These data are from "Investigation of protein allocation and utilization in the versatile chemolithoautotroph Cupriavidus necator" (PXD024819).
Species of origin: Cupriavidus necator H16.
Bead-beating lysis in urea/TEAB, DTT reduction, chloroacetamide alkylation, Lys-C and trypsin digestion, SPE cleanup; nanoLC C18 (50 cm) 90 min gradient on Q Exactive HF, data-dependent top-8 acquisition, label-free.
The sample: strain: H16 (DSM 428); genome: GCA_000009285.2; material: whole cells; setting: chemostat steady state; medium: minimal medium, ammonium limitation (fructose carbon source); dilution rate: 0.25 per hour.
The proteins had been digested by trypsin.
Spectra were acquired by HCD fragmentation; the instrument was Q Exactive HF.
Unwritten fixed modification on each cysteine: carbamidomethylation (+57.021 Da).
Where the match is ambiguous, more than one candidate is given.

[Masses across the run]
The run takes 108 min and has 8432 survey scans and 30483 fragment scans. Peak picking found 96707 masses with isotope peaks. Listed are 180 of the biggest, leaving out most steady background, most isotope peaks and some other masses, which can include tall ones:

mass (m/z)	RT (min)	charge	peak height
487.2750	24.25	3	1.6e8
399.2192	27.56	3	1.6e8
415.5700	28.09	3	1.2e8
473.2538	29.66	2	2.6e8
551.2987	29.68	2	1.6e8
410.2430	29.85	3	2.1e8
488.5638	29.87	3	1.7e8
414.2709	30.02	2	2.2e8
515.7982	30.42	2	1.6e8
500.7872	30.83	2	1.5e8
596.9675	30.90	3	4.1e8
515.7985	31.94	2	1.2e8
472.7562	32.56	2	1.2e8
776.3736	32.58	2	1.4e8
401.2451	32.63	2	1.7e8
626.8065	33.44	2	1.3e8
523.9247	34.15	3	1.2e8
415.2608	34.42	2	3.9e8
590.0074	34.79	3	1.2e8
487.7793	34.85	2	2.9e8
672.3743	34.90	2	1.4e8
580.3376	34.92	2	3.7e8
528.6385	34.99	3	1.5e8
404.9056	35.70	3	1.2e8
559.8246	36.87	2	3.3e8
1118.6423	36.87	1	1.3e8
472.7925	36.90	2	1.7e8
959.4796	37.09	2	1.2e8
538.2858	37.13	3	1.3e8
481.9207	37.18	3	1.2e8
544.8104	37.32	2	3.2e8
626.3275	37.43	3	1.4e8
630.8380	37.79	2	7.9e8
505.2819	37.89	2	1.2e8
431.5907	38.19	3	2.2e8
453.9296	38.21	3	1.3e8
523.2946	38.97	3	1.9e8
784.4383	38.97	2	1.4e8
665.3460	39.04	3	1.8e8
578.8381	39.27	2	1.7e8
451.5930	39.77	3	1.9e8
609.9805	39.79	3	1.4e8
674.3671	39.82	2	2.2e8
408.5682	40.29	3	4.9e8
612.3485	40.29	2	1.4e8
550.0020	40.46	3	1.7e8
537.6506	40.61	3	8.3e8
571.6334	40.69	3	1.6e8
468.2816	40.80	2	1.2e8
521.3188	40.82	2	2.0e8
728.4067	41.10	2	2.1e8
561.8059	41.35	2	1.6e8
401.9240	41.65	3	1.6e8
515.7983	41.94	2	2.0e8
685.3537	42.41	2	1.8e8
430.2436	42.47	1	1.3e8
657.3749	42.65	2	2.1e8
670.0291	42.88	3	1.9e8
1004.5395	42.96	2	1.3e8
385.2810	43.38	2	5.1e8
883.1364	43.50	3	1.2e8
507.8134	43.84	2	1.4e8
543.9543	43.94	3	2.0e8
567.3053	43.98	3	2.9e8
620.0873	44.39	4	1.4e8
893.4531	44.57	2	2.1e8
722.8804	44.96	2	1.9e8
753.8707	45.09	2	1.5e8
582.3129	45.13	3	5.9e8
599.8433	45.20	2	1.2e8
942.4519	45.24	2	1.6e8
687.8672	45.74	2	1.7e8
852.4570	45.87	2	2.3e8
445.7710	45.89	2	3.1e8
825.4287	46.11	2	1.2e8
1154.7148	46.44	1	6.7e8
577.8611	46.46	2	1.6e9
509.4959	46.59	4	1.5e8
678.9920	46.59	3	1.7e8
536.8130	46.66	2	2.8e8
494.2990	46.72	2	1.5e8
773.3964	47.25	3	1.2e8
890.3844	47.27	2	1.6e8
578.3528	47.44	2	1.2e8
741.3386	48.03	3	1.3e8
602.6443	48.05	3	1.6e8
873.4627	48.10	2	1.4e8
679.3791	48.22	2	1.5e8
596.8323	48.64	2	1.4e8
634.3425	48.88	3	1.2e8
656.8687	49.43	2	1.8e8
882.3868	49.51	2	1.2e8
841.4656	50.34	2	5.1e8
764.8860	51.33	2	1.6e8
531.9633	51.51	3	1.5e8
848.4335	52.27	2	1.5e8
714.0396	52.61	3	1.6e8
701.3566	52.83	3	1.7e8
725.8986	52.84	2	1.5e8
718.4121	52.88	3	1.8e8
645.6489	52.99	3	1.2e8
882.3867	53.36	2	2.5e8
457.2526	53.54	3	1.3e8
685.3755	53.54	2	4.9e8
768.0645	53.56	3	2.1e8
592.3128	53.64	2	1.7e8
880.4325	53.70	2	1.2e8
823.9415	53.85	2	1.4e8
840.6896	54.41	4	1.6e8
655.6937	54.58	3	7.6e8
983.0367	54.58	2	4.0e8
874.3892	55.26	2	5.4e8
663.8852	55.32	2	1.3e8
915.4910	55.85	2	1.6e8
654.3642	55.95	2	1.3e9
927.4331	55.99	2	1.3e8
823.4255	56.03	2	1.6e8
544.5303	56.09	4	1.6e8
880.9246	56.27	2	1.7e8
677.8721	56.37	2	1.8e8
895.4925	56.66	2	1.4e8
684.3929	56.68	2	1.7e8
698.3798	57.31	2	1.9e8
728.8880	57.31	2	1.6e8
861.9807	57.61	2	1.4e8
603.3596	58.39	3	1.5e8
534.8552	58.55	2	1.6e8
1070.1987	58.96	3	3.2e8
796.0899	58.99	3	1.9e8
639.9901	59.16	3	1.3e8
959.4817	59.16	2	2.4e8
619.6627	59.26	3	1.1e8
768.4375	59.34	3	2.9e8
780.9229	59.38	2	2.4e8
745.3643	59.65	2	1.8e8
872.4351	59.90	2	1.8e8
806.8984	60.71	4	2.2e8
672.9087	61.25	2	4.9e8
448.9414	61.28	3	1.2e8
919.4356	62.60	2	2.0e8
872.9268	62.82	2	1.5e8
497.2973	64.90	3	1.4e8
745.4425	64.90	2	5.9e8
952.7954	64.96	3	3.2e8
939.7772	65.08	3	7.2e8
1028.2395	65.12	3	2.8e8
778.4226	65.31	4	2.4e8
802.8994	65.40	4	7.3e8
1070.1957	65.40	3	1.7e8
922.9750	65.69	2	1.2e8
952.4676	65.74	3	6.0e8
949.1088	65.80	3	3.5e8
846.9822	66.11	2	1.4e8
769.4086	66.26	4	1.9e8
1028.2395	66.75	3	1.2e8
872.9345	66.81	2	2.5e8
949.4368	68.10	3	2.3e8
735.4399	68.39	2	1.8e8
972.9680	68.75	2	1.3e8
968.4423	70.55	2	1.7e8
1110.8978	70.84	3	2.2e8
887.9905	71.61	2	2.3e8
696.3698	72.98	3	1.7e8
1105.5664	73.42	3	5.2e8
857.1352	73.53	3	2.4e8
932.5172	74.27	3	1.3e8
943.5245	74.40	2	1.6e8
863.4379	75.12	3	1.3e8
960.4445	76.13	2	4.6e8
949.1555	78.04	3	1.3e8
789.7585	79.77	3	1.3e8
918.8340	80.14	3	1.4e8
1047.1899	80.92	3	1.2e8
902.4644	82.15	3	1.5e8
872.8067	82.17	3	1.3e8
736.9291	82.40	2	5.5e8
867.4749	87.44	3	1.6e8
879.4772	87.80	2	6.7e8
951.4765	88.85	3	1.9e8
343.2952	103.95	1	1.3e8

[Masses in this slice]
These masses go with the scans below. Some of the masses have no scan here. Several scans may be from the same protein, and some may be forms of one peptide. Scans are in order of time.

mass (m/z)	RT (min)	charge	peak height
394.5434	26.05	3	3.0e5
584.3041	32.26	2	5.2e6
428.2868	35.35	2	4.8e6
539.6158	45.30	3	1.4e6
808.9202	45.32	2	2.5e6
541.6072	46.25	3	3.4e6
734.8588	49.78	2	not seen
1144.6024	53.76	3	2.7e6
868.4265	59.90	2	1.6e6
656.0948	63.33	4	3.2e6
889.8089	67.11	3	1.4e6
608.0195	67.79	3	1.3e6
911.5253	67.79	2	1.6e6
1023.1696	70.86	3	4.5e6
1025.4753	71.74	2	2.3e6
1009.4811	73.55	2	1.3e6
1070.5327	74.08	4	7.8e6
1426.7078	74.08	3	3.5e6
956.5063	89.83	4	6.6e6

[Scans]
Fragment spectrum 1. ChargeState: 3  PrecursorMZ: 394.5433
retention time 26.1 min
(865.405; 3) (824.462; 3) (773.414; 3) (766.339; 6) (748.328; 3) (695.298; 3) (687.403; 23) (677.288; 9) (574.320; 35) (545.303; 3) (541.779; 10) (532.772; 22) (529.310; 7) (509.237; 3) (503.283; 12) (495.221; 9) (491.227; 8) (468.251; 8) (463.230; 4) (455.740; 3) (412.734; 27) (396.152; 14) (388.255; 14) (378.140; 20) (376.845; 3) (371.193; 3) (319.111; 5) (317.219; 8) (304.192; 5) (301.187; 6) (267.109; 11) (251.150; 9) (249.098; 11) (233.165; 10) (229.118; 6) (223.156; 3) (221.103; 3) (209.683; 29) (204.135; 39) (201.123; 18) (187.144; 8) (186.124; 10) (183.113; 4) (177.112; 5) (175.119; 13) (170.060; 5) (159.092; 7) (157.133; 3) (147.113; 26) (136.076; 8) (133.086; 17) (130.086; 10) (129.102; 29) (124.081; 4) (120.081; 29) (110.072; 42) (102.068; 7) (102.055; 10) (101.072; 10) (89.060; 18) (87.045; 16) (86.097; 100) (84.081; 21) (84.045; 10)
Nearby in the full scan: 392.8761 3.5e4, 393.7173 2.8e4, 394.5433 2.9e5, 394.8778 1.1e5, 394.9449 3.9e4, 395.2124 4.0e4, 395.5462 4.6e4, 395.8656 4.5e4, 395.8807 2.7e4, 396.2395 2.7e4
Interpretation: VEEHIADALGK
Est. probability: 0.99
Annotated peaks: 147.113 is y1, 204.135 is y2, 317.219 is y3, 388.255 is y4, 503.283 is y5, 574.320 is y6, 687.403 is y7, 824.462 is y8, 412.734 is y8 2+, 541.779 is y10 2+, 229.118 is b2, 495.221 is b4, 865.405 is b8, 129.102 is y1-H2O, 130.086 is y1-NH3, 186.124 is y2-H2O, 468.251 is y9-H2O 2+, 532.772 is y10-H2O 2+, 201.123 is a2, 223.156 is HI-CO internal, 249.098 is EH-H2O internal, 251.150 is HI internal, 267.109 is EH internal, 371.193 is IADA internal, 378.140 is EEH-H2O internal, 396.152 is EEH internal, 509.237 is EEHI internal, 84.045 is immonium E-H2O, 84.081 is immonium K-NH3, 86.097 is immonium L/I, 102.055 is immonium E, 110.072 is immonium H

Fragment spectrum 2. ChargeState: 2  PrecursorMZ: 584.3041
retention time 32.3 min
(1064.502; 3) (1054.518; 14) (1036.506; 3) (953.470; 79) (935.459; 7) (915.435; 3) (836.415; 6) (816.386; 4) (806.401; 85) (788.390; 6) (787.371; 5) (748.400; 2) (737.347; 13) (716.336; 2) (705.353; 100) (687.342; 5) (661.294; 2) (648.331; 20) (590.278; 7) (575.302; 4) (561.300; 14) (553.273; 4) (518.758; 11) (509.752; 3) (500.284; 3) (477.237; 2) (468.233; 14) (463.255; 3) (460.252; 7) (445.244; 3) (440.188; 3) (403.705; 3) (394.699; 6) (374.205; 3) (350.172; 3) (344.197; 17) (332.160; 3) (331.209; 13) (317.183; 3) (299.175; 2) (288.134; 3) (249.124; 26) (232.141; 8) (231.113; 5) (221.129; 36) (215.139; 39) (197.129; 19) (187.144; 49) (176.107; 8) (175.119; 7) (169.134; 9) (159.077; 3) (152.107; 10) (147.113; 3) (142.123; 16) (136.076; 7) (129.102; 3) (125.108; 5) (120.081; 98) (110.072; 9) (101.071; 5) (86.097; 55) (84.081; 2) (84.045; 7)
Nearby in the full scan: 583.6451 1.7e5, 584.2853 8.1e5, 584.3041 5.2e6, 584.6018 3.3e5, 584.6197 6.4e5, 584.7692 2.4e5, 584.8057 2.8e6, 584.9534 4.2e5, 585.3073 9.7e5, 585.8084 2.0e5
Interpretation: LTFTGSTEVGR
Est. probability: 0.99
Annotated peaks: 175.119 is y1, 232.141 is y2, 331.209 is y3, 460.252 is y4, 561.300 is y5, 648.331 is y6, 705.353 is y7, 806.401 is y8, 403.705 is y8 2+, 953.470 is y9, 477.237 is y9 2+, 1054.518 is y10, 215.139 is b2, 463.255 is b4, 687.342 is y7-H2O, 788.390 is y8-H2O, 394.699 is y8-H2O 2+, 935.459 is y9-H2O, 468.233 is y9-H2O 2+, 1036.506 is y10-H2O, 518.758 is y10-H2O 2+, 197.129 is b2-H2O, 344.197 is b3-H2O, 445.244 is b4-H2O, 187.144 is a2, 575.302 is p-H2O 2+, 159.077 is TG internal, 221.129 is TF-CO internal, 231.113 is TF-H2O internal, 249.124 is TF internal, 332.160 is TFT-H2O internal, 350.172 is TFT internal, 84.045 is immonium E-H2O, 86.097 is immonium L/I, 120.081 is immonium F

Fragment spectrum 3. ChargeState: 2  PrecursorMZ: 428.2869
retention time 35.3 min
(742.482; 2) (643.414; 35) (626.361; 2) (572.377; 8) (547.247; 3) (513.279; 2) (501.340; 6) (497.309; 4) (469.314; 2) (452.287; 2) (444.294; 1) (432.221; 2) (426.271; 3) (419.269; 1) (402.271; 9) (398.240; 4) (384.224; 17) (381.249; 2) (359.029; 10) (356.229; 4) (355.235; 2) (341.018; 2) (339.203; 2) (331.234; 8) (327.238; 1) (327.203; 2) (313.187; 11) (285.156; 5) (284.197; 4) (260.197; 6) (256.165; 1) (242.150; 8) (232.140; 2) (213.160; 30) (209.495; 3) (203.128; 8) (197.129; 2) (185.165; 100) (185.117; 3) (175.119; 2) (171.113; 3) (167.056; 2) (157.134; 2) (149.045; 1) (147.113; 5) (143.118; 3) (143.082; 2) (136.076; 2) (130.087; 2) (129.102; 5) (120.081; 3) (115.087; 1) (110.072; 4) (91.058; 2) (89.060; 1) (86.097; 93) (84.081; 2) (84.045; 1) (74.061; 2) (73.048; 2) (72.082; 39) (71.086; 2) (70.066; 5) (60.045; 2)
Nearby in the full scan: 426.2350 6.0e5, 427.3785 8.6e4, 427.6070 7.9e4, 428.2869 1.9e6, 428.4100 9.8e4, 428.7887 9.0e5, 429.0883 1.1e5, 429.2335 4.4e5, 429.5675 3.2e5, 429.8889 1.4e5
Interpretation: LVAAVAALK
Est. probability: 0.99
Annotated peaks: 147.113 is y1, 260.197 is y2, 331.234 is y3, 402.271 is y4, 501.340 is y5, 572.377 is y6, 643.414 is y7, 742.482 is y8, 213.160 is b2, 284.197 is b3, 355.235 is b4, 129.102 is y1-H2O, 130.087 is y1-NH3, 185.165 is a2, 327.238 is a4, 115.087 is AA-CO internal, 143.082 is AA internal, 143.118 is VA-CO internal, 171.113 is VA internal, 242.150 is VAA internal, 256.165 is AAL internal, 313.187 is AAVA internal, 72.082 is immonium V, 84.081 is immonium K-NH3, 86.097 is immonium L/I

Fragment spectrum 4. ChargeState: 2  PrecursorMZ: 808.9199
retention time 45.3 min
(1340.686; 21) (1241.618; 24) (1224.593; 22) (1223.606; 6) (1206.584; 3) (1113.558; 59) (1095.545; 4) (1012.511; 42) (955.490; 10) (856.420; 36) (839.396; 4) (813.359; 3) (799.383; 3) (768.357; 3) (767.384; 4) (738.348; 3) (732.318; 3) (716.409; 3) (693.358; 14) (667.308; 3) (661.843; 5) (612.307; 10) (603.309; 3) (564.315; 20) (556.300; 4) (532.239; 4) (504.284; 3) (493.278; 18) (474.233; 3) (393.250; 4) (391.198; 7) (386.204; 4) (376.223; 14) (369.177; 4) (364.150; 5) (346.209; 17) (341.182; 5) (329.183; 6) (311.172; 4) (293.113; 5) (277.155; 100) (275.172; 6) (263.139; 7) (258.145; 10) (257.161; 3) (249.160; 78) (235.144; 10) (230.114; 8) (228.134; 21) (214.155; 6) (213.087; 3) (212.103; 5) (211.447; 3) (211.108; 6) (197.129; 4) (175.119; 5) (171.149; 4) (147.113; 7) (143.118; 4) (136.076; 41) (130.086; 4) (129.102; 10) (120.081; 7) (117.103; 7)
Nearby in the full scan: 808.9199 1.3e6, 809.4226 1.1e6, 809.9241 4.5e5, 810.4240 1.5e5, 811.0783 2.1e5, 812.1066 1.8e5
Interpretation: IYVQTGVYEAFAQK
Est. probability: 0.99
Annotated peaks: 147.113 is y1, 275.172 is y2, 346.209 is y3, 493.278 is y4, 564.315 is y5, 693.358 is y6, 856.420 is y7, 955.490 is y8, 1012.511 is y9, 1113.558 is y10, 1241.618 is y11, 1340.686 is y12, 277.155 is b2, 376.223 is b3, 504.284 is b4, 129.102 is y1-H2O, 130.086 is y1-NH3, 257.161 is y2-H2O, 258.145 is y2-NH3, 329.183 is y3-NH3, 839.396 is y7-NH3, 1095.545 is y10-H2O, 1223.606 is y11-H2O, 1224.593 is y11-NH3, 612.307 is y11-H2O 2+, 661.843 is y12-H2O 2+, 249.160 is a2, 212.103 is QT-H2O internal, 228.134 is VQ internal, 230.114 is QT internal, 235.144 is YV-CO internal, 263.139 is YV internal, 293.113 is YE internal, 364.150 is YEA internal, 386.204 is VQTG internal, 391.198 is YVQ internal, 120.081 is immonium F, 136.076 is immonium Y

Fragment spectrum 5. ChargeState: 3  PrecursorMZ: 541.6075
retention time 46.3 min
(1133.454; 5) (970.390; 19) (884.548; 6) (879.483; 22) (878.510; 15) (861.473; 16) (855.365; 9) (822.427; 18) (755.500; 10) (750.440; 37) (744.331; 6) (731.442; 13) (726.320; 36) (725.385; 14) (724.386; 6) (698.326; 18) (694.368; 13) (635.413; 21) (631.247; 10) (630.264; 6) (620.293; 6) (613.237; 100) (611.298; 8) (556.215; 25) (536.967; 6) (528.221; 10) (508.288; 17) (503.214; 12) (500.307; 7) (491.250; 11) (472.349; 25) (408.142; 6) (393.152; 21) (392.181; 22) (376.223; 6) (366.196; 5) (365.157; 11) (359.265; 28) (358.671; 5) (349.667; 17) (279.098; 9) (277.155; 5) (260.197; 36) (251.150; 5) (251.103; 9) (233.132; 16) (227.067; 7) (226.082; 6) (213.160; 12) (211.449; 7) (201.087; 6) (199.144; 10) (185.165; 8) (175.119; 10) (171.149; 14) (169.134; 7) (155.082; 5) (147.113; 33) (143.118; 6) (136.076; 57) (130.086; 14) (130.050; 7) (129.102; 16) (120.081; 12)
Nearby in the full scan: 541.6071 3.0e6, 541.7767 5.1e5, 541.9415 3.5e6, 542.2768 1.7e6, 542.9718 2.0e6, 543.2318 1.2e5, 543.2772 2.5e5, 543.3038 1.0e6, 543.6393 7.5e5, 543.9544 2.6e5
Interpretation: EGSHYGIEDYLVIK
Est. probability: 0.99
Annotated peaks: 147.113 is y1, 260.197 is y2, 359.265 is y3, 472.349 is y4, 635.413 is y5, 750.440 is y6, 879.483 is y7, 631.247 is b6, 744.331 is b7, 129.102 is y1-H2O, 130.086 is y1-NH3, 861.473 is y7-H2O, 393.152 is b4-H2O, 556.215 is b5-H2O, 613.237 is b6-H2O, 726.320 is b7-H2O, 855.365 is b8-H2O, 970.390 is b9-H2O, 1133.454 is b10-H2O, 185.165 is LV-CO internal, 213.160 is LV internal, 251.103 is DY-CO internal, 277.155 is YL internal, 279.098 is DY internal, 376.223 is YLV internal, 392.181 is DYL internal, 408.142 is EDY internal, 491.250 is DYLV internal, 136.076 is immonium Y

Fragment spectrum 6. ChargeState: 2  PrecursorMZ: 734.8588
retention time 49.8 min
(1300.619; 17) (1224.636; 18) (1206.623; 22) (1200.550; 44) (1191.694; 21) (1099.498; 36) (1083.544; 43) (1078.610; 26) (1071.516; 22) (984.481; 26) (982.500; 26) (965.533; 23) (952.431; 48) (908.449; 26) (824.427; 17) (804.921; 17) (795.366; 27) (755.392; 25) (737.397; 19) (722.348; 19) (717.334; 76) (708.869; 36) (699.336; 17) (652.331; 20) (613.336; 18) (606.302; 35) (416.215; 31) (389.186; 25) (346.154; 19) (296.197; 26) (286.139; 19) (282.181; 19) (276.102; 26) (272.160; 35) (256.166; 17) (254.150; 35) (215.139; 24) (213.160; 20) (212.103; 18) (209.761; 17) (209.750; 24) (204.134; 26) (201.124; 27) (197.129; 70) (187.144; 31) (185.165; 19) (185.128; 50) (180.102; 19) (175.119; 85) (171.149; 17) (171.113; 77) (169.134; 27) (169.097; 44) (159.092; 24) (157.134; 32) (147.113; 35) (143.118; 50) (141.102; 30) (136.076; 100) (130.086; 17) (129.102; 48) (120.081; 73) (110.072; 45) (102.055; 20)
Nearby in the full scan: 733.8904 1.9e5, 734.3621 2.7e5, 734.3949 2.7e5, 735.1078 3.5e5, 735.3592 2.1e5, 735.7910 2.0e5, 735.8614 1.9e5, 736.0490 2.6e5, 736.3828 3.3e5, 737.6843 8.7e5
Interpretation: APTQYIFEWEGK
Est. probability: 0.99
Annotated peaks: 147.113 is y1, 204.134 is y2, 795.366 is y6, 908.449 is y7, 1071.516 is y8, 1300.619 is y10, 699.336 is y11 2+, 169.097 is b2, 129.102 is y1-H2O, 130.086 is y1-NH3, 389.186 is y6-H2O 2+, 141.102 is a2, 102.055 is immonium E, 120.081 is immonium F, 136.076 is immonium Y, 159.092 is immonium W

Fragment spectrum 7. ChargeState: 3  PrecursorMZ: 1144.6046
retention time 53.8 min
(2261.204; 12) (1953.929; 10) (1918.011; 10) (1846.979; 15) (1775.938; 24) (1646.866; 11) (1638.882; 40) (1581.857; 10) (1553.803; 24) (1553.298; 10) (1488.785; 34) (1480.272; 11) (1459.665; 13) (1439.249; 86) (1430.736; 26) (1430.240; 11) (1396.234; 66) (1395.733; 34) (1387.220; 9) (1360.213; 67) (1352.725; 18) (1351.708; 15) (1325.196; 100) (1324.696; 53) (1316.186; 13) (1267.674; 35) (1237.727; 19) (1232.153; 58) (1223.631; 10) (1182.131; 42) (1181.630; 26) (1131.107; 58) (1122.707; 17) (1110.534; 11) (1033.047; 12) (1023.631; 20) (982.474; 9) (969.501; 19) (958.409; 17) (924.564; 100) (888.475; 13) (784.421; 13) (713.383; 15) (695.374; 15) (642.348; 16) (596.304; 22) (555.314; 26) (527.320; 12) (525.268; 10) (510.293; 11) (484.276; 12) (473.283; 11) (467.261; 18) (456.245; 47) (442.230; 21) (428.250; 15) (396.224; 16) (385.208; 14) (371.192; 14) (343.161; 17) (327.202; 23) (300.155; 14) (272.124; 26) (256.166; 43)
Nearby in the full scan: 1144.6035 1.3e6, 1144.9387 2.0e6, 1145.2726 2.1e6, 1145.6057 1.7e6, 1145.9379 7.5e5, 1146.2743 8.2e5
Interpretation: ALAAEVSAANATTPVFAAHGTQDDVVPLQLGVAAR
Est. probability: 0.99
Annotated peaks: 473.283 is y5, 924.564 is y9, 1023.631 is y10, 1122.707 is y11, 1237.727 is y12, 1581.857 is y15, 1638.882 is y16, 1775.938 is y17, 888.475 is y17 2+, 1846.979 is y18, 1918.011 is y19, 1033.047 is y20 2+, 2261.204 is y22, 1131.107 is y22 2+, 1181.630 is y23 2+, 1232.153 is y24 2+, 1267.674 is y25 2+, 1324.696 is y26 2+, 1360.213 is y27 2+, 1395.733 is y28 2+, 1439.249 is y29 2+, 1488.785 is y30 2+, 1553.298 is y31 2+, 256.166 is b3, 327.202 is b4, 456.245 is b5, 555.314 is b6, 642.348 is b7, 713.383 is b8, 784.421 is b9, 969.501 is b11, 1480.272 is b30 2+, 1223.631 is y24-NH3 2+, 1316.186 is y26-NH3 2+, 1351.708 is y27-NH3 2+, 1387.220 is y28-NH3 2+, 1430.240 is y29-H2O 2+, 1430.736 is y29-NH3 2+, 695.374 is b8-H2O, 428.250 is a5, 527.320 is a6, 272.124 is AAE internal, 300.155 is AEV internal, 371.192 is AAEV internal, 385.208 is LAAE internal, 1182.131 is y23 2+ isotope, 1325.196 is y26 2+ isotope, 1396.234 is y28 2+ isotope, 1553.803 is y31 2+ isotope

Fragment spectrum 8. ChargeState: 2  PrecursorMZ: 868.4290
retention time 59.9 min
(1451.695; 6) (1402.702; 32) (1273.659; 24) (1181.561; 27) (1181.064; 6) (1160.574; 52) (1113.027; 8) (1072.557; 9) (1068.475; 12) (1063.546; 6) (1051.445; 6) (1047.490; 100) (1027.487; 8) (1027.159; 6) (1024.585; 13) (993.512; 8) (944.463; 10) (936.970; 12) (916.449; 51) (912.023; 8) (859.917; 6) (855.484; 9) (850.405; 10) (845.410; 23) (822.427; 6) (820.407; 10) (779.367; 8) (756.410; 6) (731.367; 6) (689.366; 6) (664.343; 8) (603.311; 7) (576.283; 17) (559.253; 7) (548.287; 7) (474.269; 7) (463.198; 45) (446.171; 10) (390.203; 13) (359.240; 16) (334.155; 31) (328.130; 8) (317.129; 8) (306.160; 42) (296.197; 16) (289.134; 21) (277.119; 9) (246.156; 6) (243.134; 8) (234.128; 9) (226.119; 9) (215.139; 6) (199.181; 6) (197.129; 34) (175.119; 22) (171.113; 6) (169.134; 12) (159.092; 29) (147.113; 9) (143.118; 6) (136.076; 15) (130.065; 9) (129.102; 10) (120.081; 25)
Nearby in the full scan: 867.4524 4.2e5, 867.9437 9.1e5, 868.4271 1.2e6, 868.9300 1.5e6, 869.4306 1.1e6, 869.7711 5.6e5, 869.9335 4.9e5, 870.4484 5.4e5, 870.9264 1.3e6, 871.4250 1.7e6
Interpretation: WFELIMANQEDLAR
Est. probability: 0.99
Annotated peaks: 175.119 is y1, 246.156 is y2, 359.240 is y3, 474.269 is y4, 603.311 is y5, 731.367 is y6, 845.410 is y7, 916.449 is y8, 1047.490 is y9, 1160.574 is y10, 1273.659 is y11, 1402.702 is y12, 334.155 is b2, 463.198 is b3, 576.283 is b4, 689.366 is b5, 820.407 is b6, 306.160 is a2, 548.287 is a4, 859.917 is p-NH3 2+, 215.139 is EL-CO internal, 243.134 is EL internal, 277.119 is FE internal, 317.129 is MAN internal, 390.203 is FEL internal, 120.081 is immonium F, 159.092 is immonium W

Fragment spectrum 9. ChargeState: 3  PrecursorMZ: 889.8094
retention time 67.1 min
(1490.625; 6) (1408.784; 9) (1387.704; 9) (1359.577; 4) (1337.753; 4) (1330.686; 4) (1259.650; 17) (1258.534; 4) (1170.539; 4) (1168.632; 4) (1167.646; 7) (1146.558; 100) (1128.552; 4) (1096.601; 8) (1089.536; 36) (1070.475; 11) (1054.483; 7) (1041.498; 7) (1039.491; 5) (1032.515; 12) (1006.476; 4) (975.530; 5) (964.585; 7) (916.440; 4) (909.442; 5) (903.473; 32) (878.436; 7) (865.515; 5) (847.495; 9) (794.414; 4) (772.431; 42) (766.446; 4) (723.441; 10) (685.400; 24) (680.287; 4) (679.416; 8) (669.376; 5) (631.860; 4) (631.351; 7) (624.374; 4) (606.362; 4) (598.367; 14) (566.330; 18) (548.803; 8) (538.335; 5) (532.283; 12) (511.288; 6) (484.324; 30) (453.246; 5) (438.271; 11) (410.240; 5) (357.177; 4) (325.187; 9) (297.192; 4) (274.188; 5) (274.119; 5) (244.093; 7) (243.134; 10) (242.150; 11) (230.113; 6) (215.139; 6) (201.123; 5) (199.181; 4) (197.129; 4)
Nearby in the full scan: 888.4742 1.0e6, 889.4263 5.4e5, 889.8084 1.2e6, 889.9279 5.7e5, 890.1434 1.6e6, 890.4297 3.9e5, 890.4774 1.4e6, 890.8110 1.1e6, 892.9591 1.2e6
Interpretation: AGIPAGVLSVVTGSAGAIGGEMSSNPLVR
Est. probability: 0.99
Annotated peaks: 274.188 is y2, 484.324 is y4, 598.367 is y5, 685.400 is y6, 772.431 is y7, 903.473 is y8, 1032.515 is y9, 1089.536 is y10, 1146.558 is y11, 1259.650 is y12, 1330.686 is y13, 1387.704 is y14, 242.150 is b3, 410.240 is b5, 566.330 is b7, 679.416 is b8, 766.446 is b9, 865.515 is b10, 964.585 is b11, 1337.753 is b16, 1408.784 is b17, 1128.552 is y11-H2O, 538.335 is a7, 201.123 is LS internal, 244.093 is GGE internal, 325.187 is NPL internal, 357.177 is IGGE internal, 438.271 is PAGVL internal

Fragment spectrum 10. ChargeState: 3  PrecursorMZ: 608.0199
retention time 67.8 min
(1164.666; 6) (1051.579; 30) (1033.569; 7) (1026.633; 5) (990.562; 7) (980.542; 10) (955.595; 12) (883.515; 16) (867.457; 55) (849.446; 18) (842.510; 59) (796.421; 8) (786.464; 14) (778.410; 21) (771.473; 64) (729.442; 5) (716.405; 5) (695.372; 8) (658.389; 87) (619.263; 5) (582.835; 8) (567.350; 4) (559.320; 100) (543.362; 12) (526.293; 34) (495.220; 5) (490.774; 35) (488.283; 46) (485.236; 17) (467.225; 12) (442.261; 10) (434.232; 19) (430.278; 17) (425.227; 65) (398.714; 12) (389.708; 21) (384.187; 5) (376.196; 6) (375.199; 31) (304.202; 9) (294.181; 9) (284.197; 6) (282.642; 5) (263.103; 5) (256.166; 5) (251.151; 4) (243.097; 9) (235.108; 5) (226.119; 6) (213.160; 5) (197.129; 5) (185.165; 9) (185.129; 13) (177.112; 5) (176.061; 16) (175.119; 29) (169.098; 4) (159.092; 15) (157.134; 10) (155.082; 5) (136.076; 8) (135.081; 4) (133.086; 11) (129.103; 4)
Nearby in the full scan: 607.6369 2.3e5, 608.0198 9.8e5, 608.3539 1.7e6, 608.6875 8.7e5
Interpretation: PASQTPLTALALVALAER
Est. probability: 0.99
Annotated peaks: 175.119 is y1, 375.199 is y3, 488.283 is y4, 559.320 is y5, 658.389 is y6, 771.473 is y7, 842.510 is y8, 955.595 is y9, 1026.633 is y10, 169.098 is b2, 384.187 is b4, 485.236 is b5, 695.372 is b7, 796.421 is b8, 867.457 is b9, 980.542 is b10, 1051.579 is b11, 1164.666 is b12, 467.225 is b5-H2O, 778.410 is b8-H2O, 849.446 is b9-H2O, 1033.569 is b11-H2O, 157.134 is AL-CO internal, 185.129 is AL internal, 185.165 is LV-CO internal, 213.160 is LV internal, 256.166 is ALA internal, 284.197 is ALV internal, 567.350 is PLTALA internal

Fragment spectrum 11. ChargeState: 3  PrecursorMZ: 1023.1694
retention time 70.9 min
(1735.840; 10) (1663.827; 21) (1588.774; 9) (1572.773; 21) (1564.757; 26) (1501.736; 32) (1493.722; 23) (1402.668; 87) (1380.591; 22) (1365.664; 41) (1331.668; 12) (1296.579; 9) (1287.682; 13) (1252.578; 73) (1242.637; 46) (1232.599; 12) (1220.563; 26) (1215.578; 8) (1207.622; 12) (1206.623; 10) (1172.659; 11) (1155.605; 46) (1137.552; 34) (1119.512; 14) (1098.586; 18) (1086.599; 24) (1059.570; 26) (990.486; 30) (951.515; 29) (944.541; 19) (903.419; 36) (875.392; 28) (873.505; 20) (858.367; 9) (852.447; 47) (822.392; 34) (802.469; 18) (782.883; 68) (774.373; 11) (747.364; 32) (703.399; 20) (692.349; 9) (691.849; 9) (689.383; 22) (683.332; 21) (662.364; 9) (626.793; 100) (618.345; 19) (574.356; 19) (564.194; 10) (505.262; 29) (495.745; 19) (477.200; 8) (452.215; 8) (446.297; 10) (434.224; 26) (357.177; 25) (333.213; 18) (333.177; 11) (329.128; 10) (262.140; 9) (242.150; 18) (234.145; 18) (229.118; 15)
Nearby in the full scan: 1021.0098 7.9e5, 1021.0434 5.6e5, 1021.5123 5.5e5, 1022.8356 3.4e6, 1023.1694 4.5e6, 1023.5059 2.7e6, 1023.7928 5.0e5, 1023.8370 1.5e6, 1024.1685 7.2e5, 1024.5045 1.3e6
Interpretation: VSM[Oxidation]ELGGNAPFIVFDDADLDAAVEGAIVSK picked at isotope +1
Est. probability: 0.99
Annotated peaks: 234.145 is y2, 333.213 is y3, 446.297 is y4, 574.356 is y6, 703.399 is y7, 802.469 is y8, 873.505 is y9, 944.541 is y10, 1059.570 is y11, 1172.659 is y12, 1287.682 is y13, 1588.774 is y16, 1735.840 is y17, 875.392 is b9, 1119.512 is b11, 1232.599 is b12, 1331.668 is b13, 858.367 is b9-NH3, 1215.578 is b12-NH3, 242.150 is AAV internal, 357.177 is ELGG internal, 477.200 is SM[Oxidation]EL internal

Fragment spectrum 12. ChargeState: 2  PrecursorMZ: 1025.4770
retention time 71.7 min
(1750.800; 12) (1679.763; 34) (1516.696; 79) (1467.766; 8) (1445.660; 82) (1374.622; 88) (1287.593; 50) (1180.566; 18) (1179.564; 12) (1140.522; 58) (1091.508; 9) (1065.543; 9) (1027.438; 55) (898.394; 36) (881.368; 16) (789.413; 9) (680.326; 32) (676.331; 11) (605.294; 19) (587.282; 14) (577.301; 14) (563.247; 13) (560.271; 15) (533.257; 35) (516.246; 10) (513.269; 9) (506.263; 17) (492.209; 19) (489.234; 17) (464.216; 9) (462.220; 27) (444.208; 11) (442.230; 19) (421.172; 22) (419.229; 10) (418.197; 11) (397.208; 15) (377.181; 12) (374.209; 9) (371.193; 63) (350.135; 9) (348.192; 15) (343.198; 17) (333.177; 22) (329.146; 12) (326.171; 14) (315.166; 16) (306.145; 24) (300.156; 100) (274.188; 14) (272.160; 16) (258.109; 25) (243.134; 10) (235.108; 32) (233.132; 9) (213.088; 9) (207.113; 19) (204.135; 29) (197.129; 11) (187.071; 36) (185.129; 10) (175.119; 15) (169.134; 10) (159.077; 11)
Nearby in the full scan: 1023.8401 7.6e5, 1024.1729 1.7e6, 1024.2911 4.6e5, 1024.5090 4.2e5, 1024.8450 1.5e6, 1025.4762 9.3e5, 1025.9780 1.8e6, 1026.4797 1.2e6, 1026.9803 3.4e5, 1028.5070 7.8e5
Interpretation: GEIAYAASFIEW[Dioxidation]FAEEGK
Est. probability: 0.90
Annotated peaks: 204.135 is y2, 333.177 is y3, 462.220 is y4, 533.257 is y5, 680.326 is y6, 898.394 is y7, 1027.438 is y8, 1140.522 is y9, 1287.593 is y10, 1374.622 is y11, 1445.660 is y12, 1516.696 is y13, 1679.763 is y14, 1750.800 is y15, 187.071 is b2, 300.156 is b3, 371.193 is b4, 605.294 is b6, 676.331 is b7, 315.166 is y3-H2O, 444.208 is y4-H2O, 881.368 is y7-NH3, 516.246 is b5-H2O, 587.282 is b6-H2O, 159.077 is a2, 272.160 is a3, 343.198 is a4, 577.301 is a6, 185.129 is IA internal, 207.113 is AY-CO internal, 235.108 is AY internal, 243.134 is EI internal, 306.145 is AYA internal, 348.192 is IAY internal, 377.181 is AYAA internal, 419.229 is IAYA internal

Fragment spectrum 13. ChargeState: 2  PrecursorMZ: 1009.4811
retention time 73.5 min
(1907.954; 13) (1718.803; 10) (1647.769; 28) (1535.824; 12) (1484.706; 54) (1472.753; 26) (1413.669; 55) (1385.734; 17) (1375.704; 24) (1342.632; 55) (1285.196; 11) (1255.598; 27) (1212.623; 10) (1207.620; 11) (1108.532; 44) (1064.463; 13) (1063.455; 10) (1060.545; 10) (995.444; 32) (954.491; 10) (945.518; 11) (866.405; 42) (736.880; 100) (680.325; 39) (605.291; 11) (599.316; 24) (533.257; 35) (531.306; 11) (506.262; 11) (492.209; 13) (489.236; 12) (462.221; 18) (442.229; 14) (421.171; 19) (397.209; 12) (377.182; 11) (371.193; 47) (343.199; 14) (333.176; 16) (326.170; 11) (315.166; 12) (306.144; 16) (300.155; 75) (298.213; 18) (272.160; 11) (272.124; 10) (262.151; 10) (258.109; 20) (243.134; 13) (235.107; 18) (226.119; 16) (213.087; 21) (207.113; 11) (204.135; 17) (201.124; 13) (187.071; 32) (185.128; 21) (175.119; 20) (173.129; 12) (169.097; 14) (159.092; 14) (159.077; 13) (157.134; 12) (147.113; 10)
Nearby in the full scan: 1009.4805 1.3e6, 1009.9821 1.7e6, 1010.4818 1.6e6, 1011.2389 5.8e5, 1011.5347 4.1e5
Against scan 12, this peptide measures about 31.99 Da lighter. Recurring here: that scan's b3, b4, b6, y2, y3, y4, y5 and y6. Moved by the same mass: that scan's y7 to 866.405, y8 to 995.444, y9 to 1108.532, y10 to 1255.598, y11 to 1342.632.
Interpretation: GEIAYAASFIEWFAEEGK
Est. probability: 0.99
Annotated peaks: 147.113 is y1, 204.135 is y2, 333.176 is y3, 462.221 is y4, 533.257 is y5, 680.325 is y6, 866.405 is y7, 995.444 is y8, 1108.532 is y9, 1255.598 is y10, 1342.632 is y11, 1413.669 is y12, 1484.706 is y13, 1647.769 is y14, 1718.803 is y15, 187.071 is b2, 300.155 is b3, 371.193 is b4, 605.291 is b6, 315.166 is y3-H2O, 159.077 is a2, 272.160 is a3, 343.199 is a4, 157.134 is IA-CO internal, 185.128 is IA internal, 207.113 is AY-CO internal, 235.107 is AY internal, 243.134 is EI internal, 306.144 is AYA internal, 377.182 is AYAA internal, 159.092 is immonium W

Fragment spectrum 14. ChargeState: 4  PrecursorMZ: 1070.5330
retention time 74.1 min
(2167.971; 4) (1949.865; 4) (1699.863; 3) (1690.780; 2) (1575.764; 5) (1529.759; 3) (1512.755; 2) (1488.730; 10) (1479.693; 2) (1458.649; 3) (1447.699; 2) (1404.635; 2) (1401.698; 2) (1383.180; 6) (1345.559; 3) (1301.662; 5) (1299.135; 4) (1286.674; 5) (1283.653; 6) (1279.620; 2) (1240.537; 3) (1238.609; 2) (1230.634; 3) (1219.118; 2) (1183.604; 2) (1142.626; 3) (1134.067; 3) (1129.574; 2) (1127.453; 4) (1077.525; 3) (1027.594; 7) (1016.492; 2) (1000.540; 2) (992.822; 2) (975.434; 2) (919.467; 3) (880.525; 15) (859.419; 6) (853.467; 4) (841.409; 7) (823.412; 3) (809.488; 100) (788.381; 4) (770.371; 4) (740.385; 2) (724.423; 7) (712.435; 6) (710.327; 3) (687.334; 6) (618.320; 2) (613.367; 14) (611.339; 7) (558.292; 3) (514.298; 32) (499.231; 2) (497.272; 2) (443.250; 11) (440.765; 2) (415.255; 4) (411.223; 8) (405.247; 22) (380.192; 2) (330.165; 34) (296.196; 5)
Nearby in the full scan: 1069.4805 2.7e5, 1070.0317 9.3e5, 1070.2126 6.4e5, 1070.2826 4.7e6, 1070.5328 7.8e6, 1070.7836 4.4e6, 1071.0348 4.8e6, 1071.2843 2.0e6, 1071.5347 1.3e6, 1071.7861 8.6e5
Interpretation: SELLPAIEFETAPNPACAVIWMHGLGADGSDFAPVVPELR picked at isotope +2
Est. probability: 0.99
Annotated peaks: 514.298 is y4, 613.367 is y5, 712.435 is y6, 809.488 is y7, 405.247 is y7 2+, 880.525 is y8, 440.765 is y8 2+, 1027.594 is y9, 1142.626 is y10, 1286.674 is y12, 1401.698 is y13, 1529.759 is y15, 1699.863 is y17, 1077.525 is y20 2+, 1134.067 is y21 2+, 1183.604 is y22 2+, 1219.118 is y23 2+, 1299.135 is y24 2+, 1383.180 is y26 2+, 1488.730 is y28 2+, 992.822 is y28 3+, 1016.492 is y29 3+, 330.165 is b3, 443.250 is b4, 611.339 is b6, 724.423 is b7, 853.467 is b8, 1000.540 is b9, 1129.574 is b10, 1230.634 is b11, 1301.662 is b12, 1512.755 is b14, 497.272 is y4-NH3, 1283.653 is b12-H2O, 1690.780 is b32-NH3 2+, 415.255 is a4, 296.196 is PVV internal, 380.192 is APNP internal, 411.223 is PAIE internal, 499.231 is PACAV internal, 558.292 is PAIEF internal, 687.334 is PAIEFE internal

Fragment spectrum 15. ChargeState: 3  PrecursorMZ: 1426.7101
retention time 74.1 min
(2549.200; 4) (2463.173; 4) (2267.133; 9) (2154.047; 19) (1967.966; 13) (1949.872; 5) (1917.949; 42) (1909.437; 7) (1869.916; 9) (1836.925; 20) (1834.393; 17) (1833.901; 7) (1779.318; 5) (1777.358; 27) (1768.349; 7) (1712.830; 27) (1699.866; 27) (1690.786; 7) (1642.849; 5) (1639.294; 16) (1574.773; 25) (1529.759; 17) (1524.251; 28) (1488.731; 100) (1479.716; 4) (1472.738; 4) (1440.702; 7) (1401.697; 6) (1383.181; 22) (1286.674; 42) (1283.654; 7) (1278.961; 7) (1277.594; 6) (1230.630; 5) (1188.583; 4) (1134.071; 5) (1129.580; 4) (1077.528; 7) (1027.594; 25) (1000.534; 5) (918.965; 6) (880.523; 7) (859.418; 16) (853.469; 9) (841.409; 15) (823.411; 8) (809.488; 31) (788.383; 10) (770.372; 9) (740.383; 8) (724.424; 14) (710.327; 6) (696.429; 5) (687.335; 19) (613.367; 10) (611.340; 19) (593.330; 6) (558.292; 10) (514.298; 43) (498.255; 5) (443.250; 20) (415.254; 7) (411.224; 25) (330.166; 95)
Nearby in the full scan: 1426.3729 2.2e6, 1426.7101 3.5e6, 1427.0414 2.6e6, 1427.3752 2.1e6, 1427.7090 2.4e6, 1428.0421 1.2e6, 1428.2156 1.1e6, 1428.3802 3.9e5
Interpretation: SELLPAIEFETAPNPACAVIWMHGLGADGSDFAPVVPELR picked at isotope +1
Est. probability: 0.99
Annotated peaks: 514.298 is y4, 613.367 is y5, 809.488 is y7, 880.523 is y8, 1027.594 is y9, 1286.674 is y12, 1401.697 is y13, 1472.738 is y14, 1529.759 is y15, 1642.849 is y16, 1699.866 is y17, 1836.925 is y18, 918.965 is y18 2+, 1967.966 is y19, 2154.047 is y20, 1077.528 is y20 2+, 2267.133 is y21, 1134.071 is y21 2+, 1383.181 is y26 2+, 1488.731 is y28 2+, 1524.251 is y29 2+, 1574.773 is y30 2+, 1639.294 is y31 2+, 1712.830 is y32 2+, 1777.358 is y33 2+, 1833.901 is y34 2+, 1917.949 is y36 2+, 330.166 is b3, 443.250 is b4, 611.340 is b6, 724.424 is b7, 853.469 is b8, 1000.534 is b9, 1129.580 is b10, 1230.630 is b11, 1479.716 is y28-H2O 2+, 1768.349 is y33-H2O 2+, 1909.437 is y36-NH3 2+, 593.330 is b6-H2O, 1283.654 is b12-H2O, 1690.786 is b32-NH3 2+, 415.254 is a4, 696.429 is a7, 411.224 is PAIE internal, 558.292 is PAIEF internal, 687.335 is PAIEFE internal, 1834.393 is y34 2+ isotope

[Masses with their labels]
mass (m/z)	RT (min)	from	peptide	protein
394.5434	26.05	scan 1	VEEHIADALGK	gabD3
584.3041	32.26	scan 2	LTFTGSTEVGR	gabD3
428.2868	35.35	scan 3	LVAAVAALK	gabD3
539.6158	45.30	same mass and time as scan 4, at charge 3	IYVQTGVYEAFAQK	gabD3
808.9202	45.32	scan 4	IYVQTGVYEAFAQK	gabD3
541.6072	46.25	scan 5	EGSHYGIEDYLVIK	gabD3
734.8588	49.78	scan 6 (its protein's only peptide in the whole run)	APTQYIFEWEGK	pilC (rests on one peptide)
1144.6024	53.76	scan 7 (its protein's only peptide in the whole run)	ALAAEVSAANATTPVFAAHGTQDDVVPLQLGVAAR	Alpha/beta hydrolase (Q0K228) (rests on one peptide)
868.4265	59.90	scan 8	WFELIMANQEDLAR	gabD3
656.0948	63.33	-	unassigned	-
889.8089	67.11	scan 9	AGIPAGVLSVVTGSAGAIGGEMSSNPLVR	gabD3
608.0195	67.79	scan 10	PASQTPLTALALVALAER	gabD3
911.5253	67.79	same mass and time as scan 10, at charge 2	PASQTPLTALALVALAER	gabD3
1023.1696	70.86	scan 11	VSM[Oxidation]ELGGNAPFIVFDDADLDAAVEGAIVSK picked at isotope +1	gabD3
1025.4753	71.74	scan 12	GEIAYAASFIEW[Dioxidation]FAEEGK	gabD3
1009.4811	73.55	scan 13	GEIAYAASFIEWFAEEGK	gabD3
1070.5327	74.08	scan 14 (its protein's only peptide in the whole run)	SELLPAIEFETAPNPACAVIWMHGLGADGSDFAPVVPELR picked at isotope +2	Alpha/beta hydrolase (Q0K228) (rests on one peptide)
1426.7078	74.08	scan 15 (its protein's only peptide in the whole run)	SELLPAIEFETAPNPACAVIWMHGLGADGSDFAPVVPELR picked at isotope +1	Alpha/beta hydrolase (Q0K228) (rests on one peptide)
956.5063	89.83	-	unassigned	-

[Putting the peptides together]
- Scans 1, 2, 3, 4, 5, 8, 9, 10, 11, 12 and 13: 10 peptides of NADP-dependent succinate-semialdehyde dehydrogenase I (gabD3, Q0K100). These scans cover residues 78-91, 106-123, 180-226, 228-238, 251-280, 294-316, 339-349 and 462-475 of its 482 residues.
- Scans 7, 14 and 15: 2 peptides of Alpha/beta hydrolase (H16_B1155, Q0K228). These scans cover residues 2-41 and 151-185 of its 230 residues.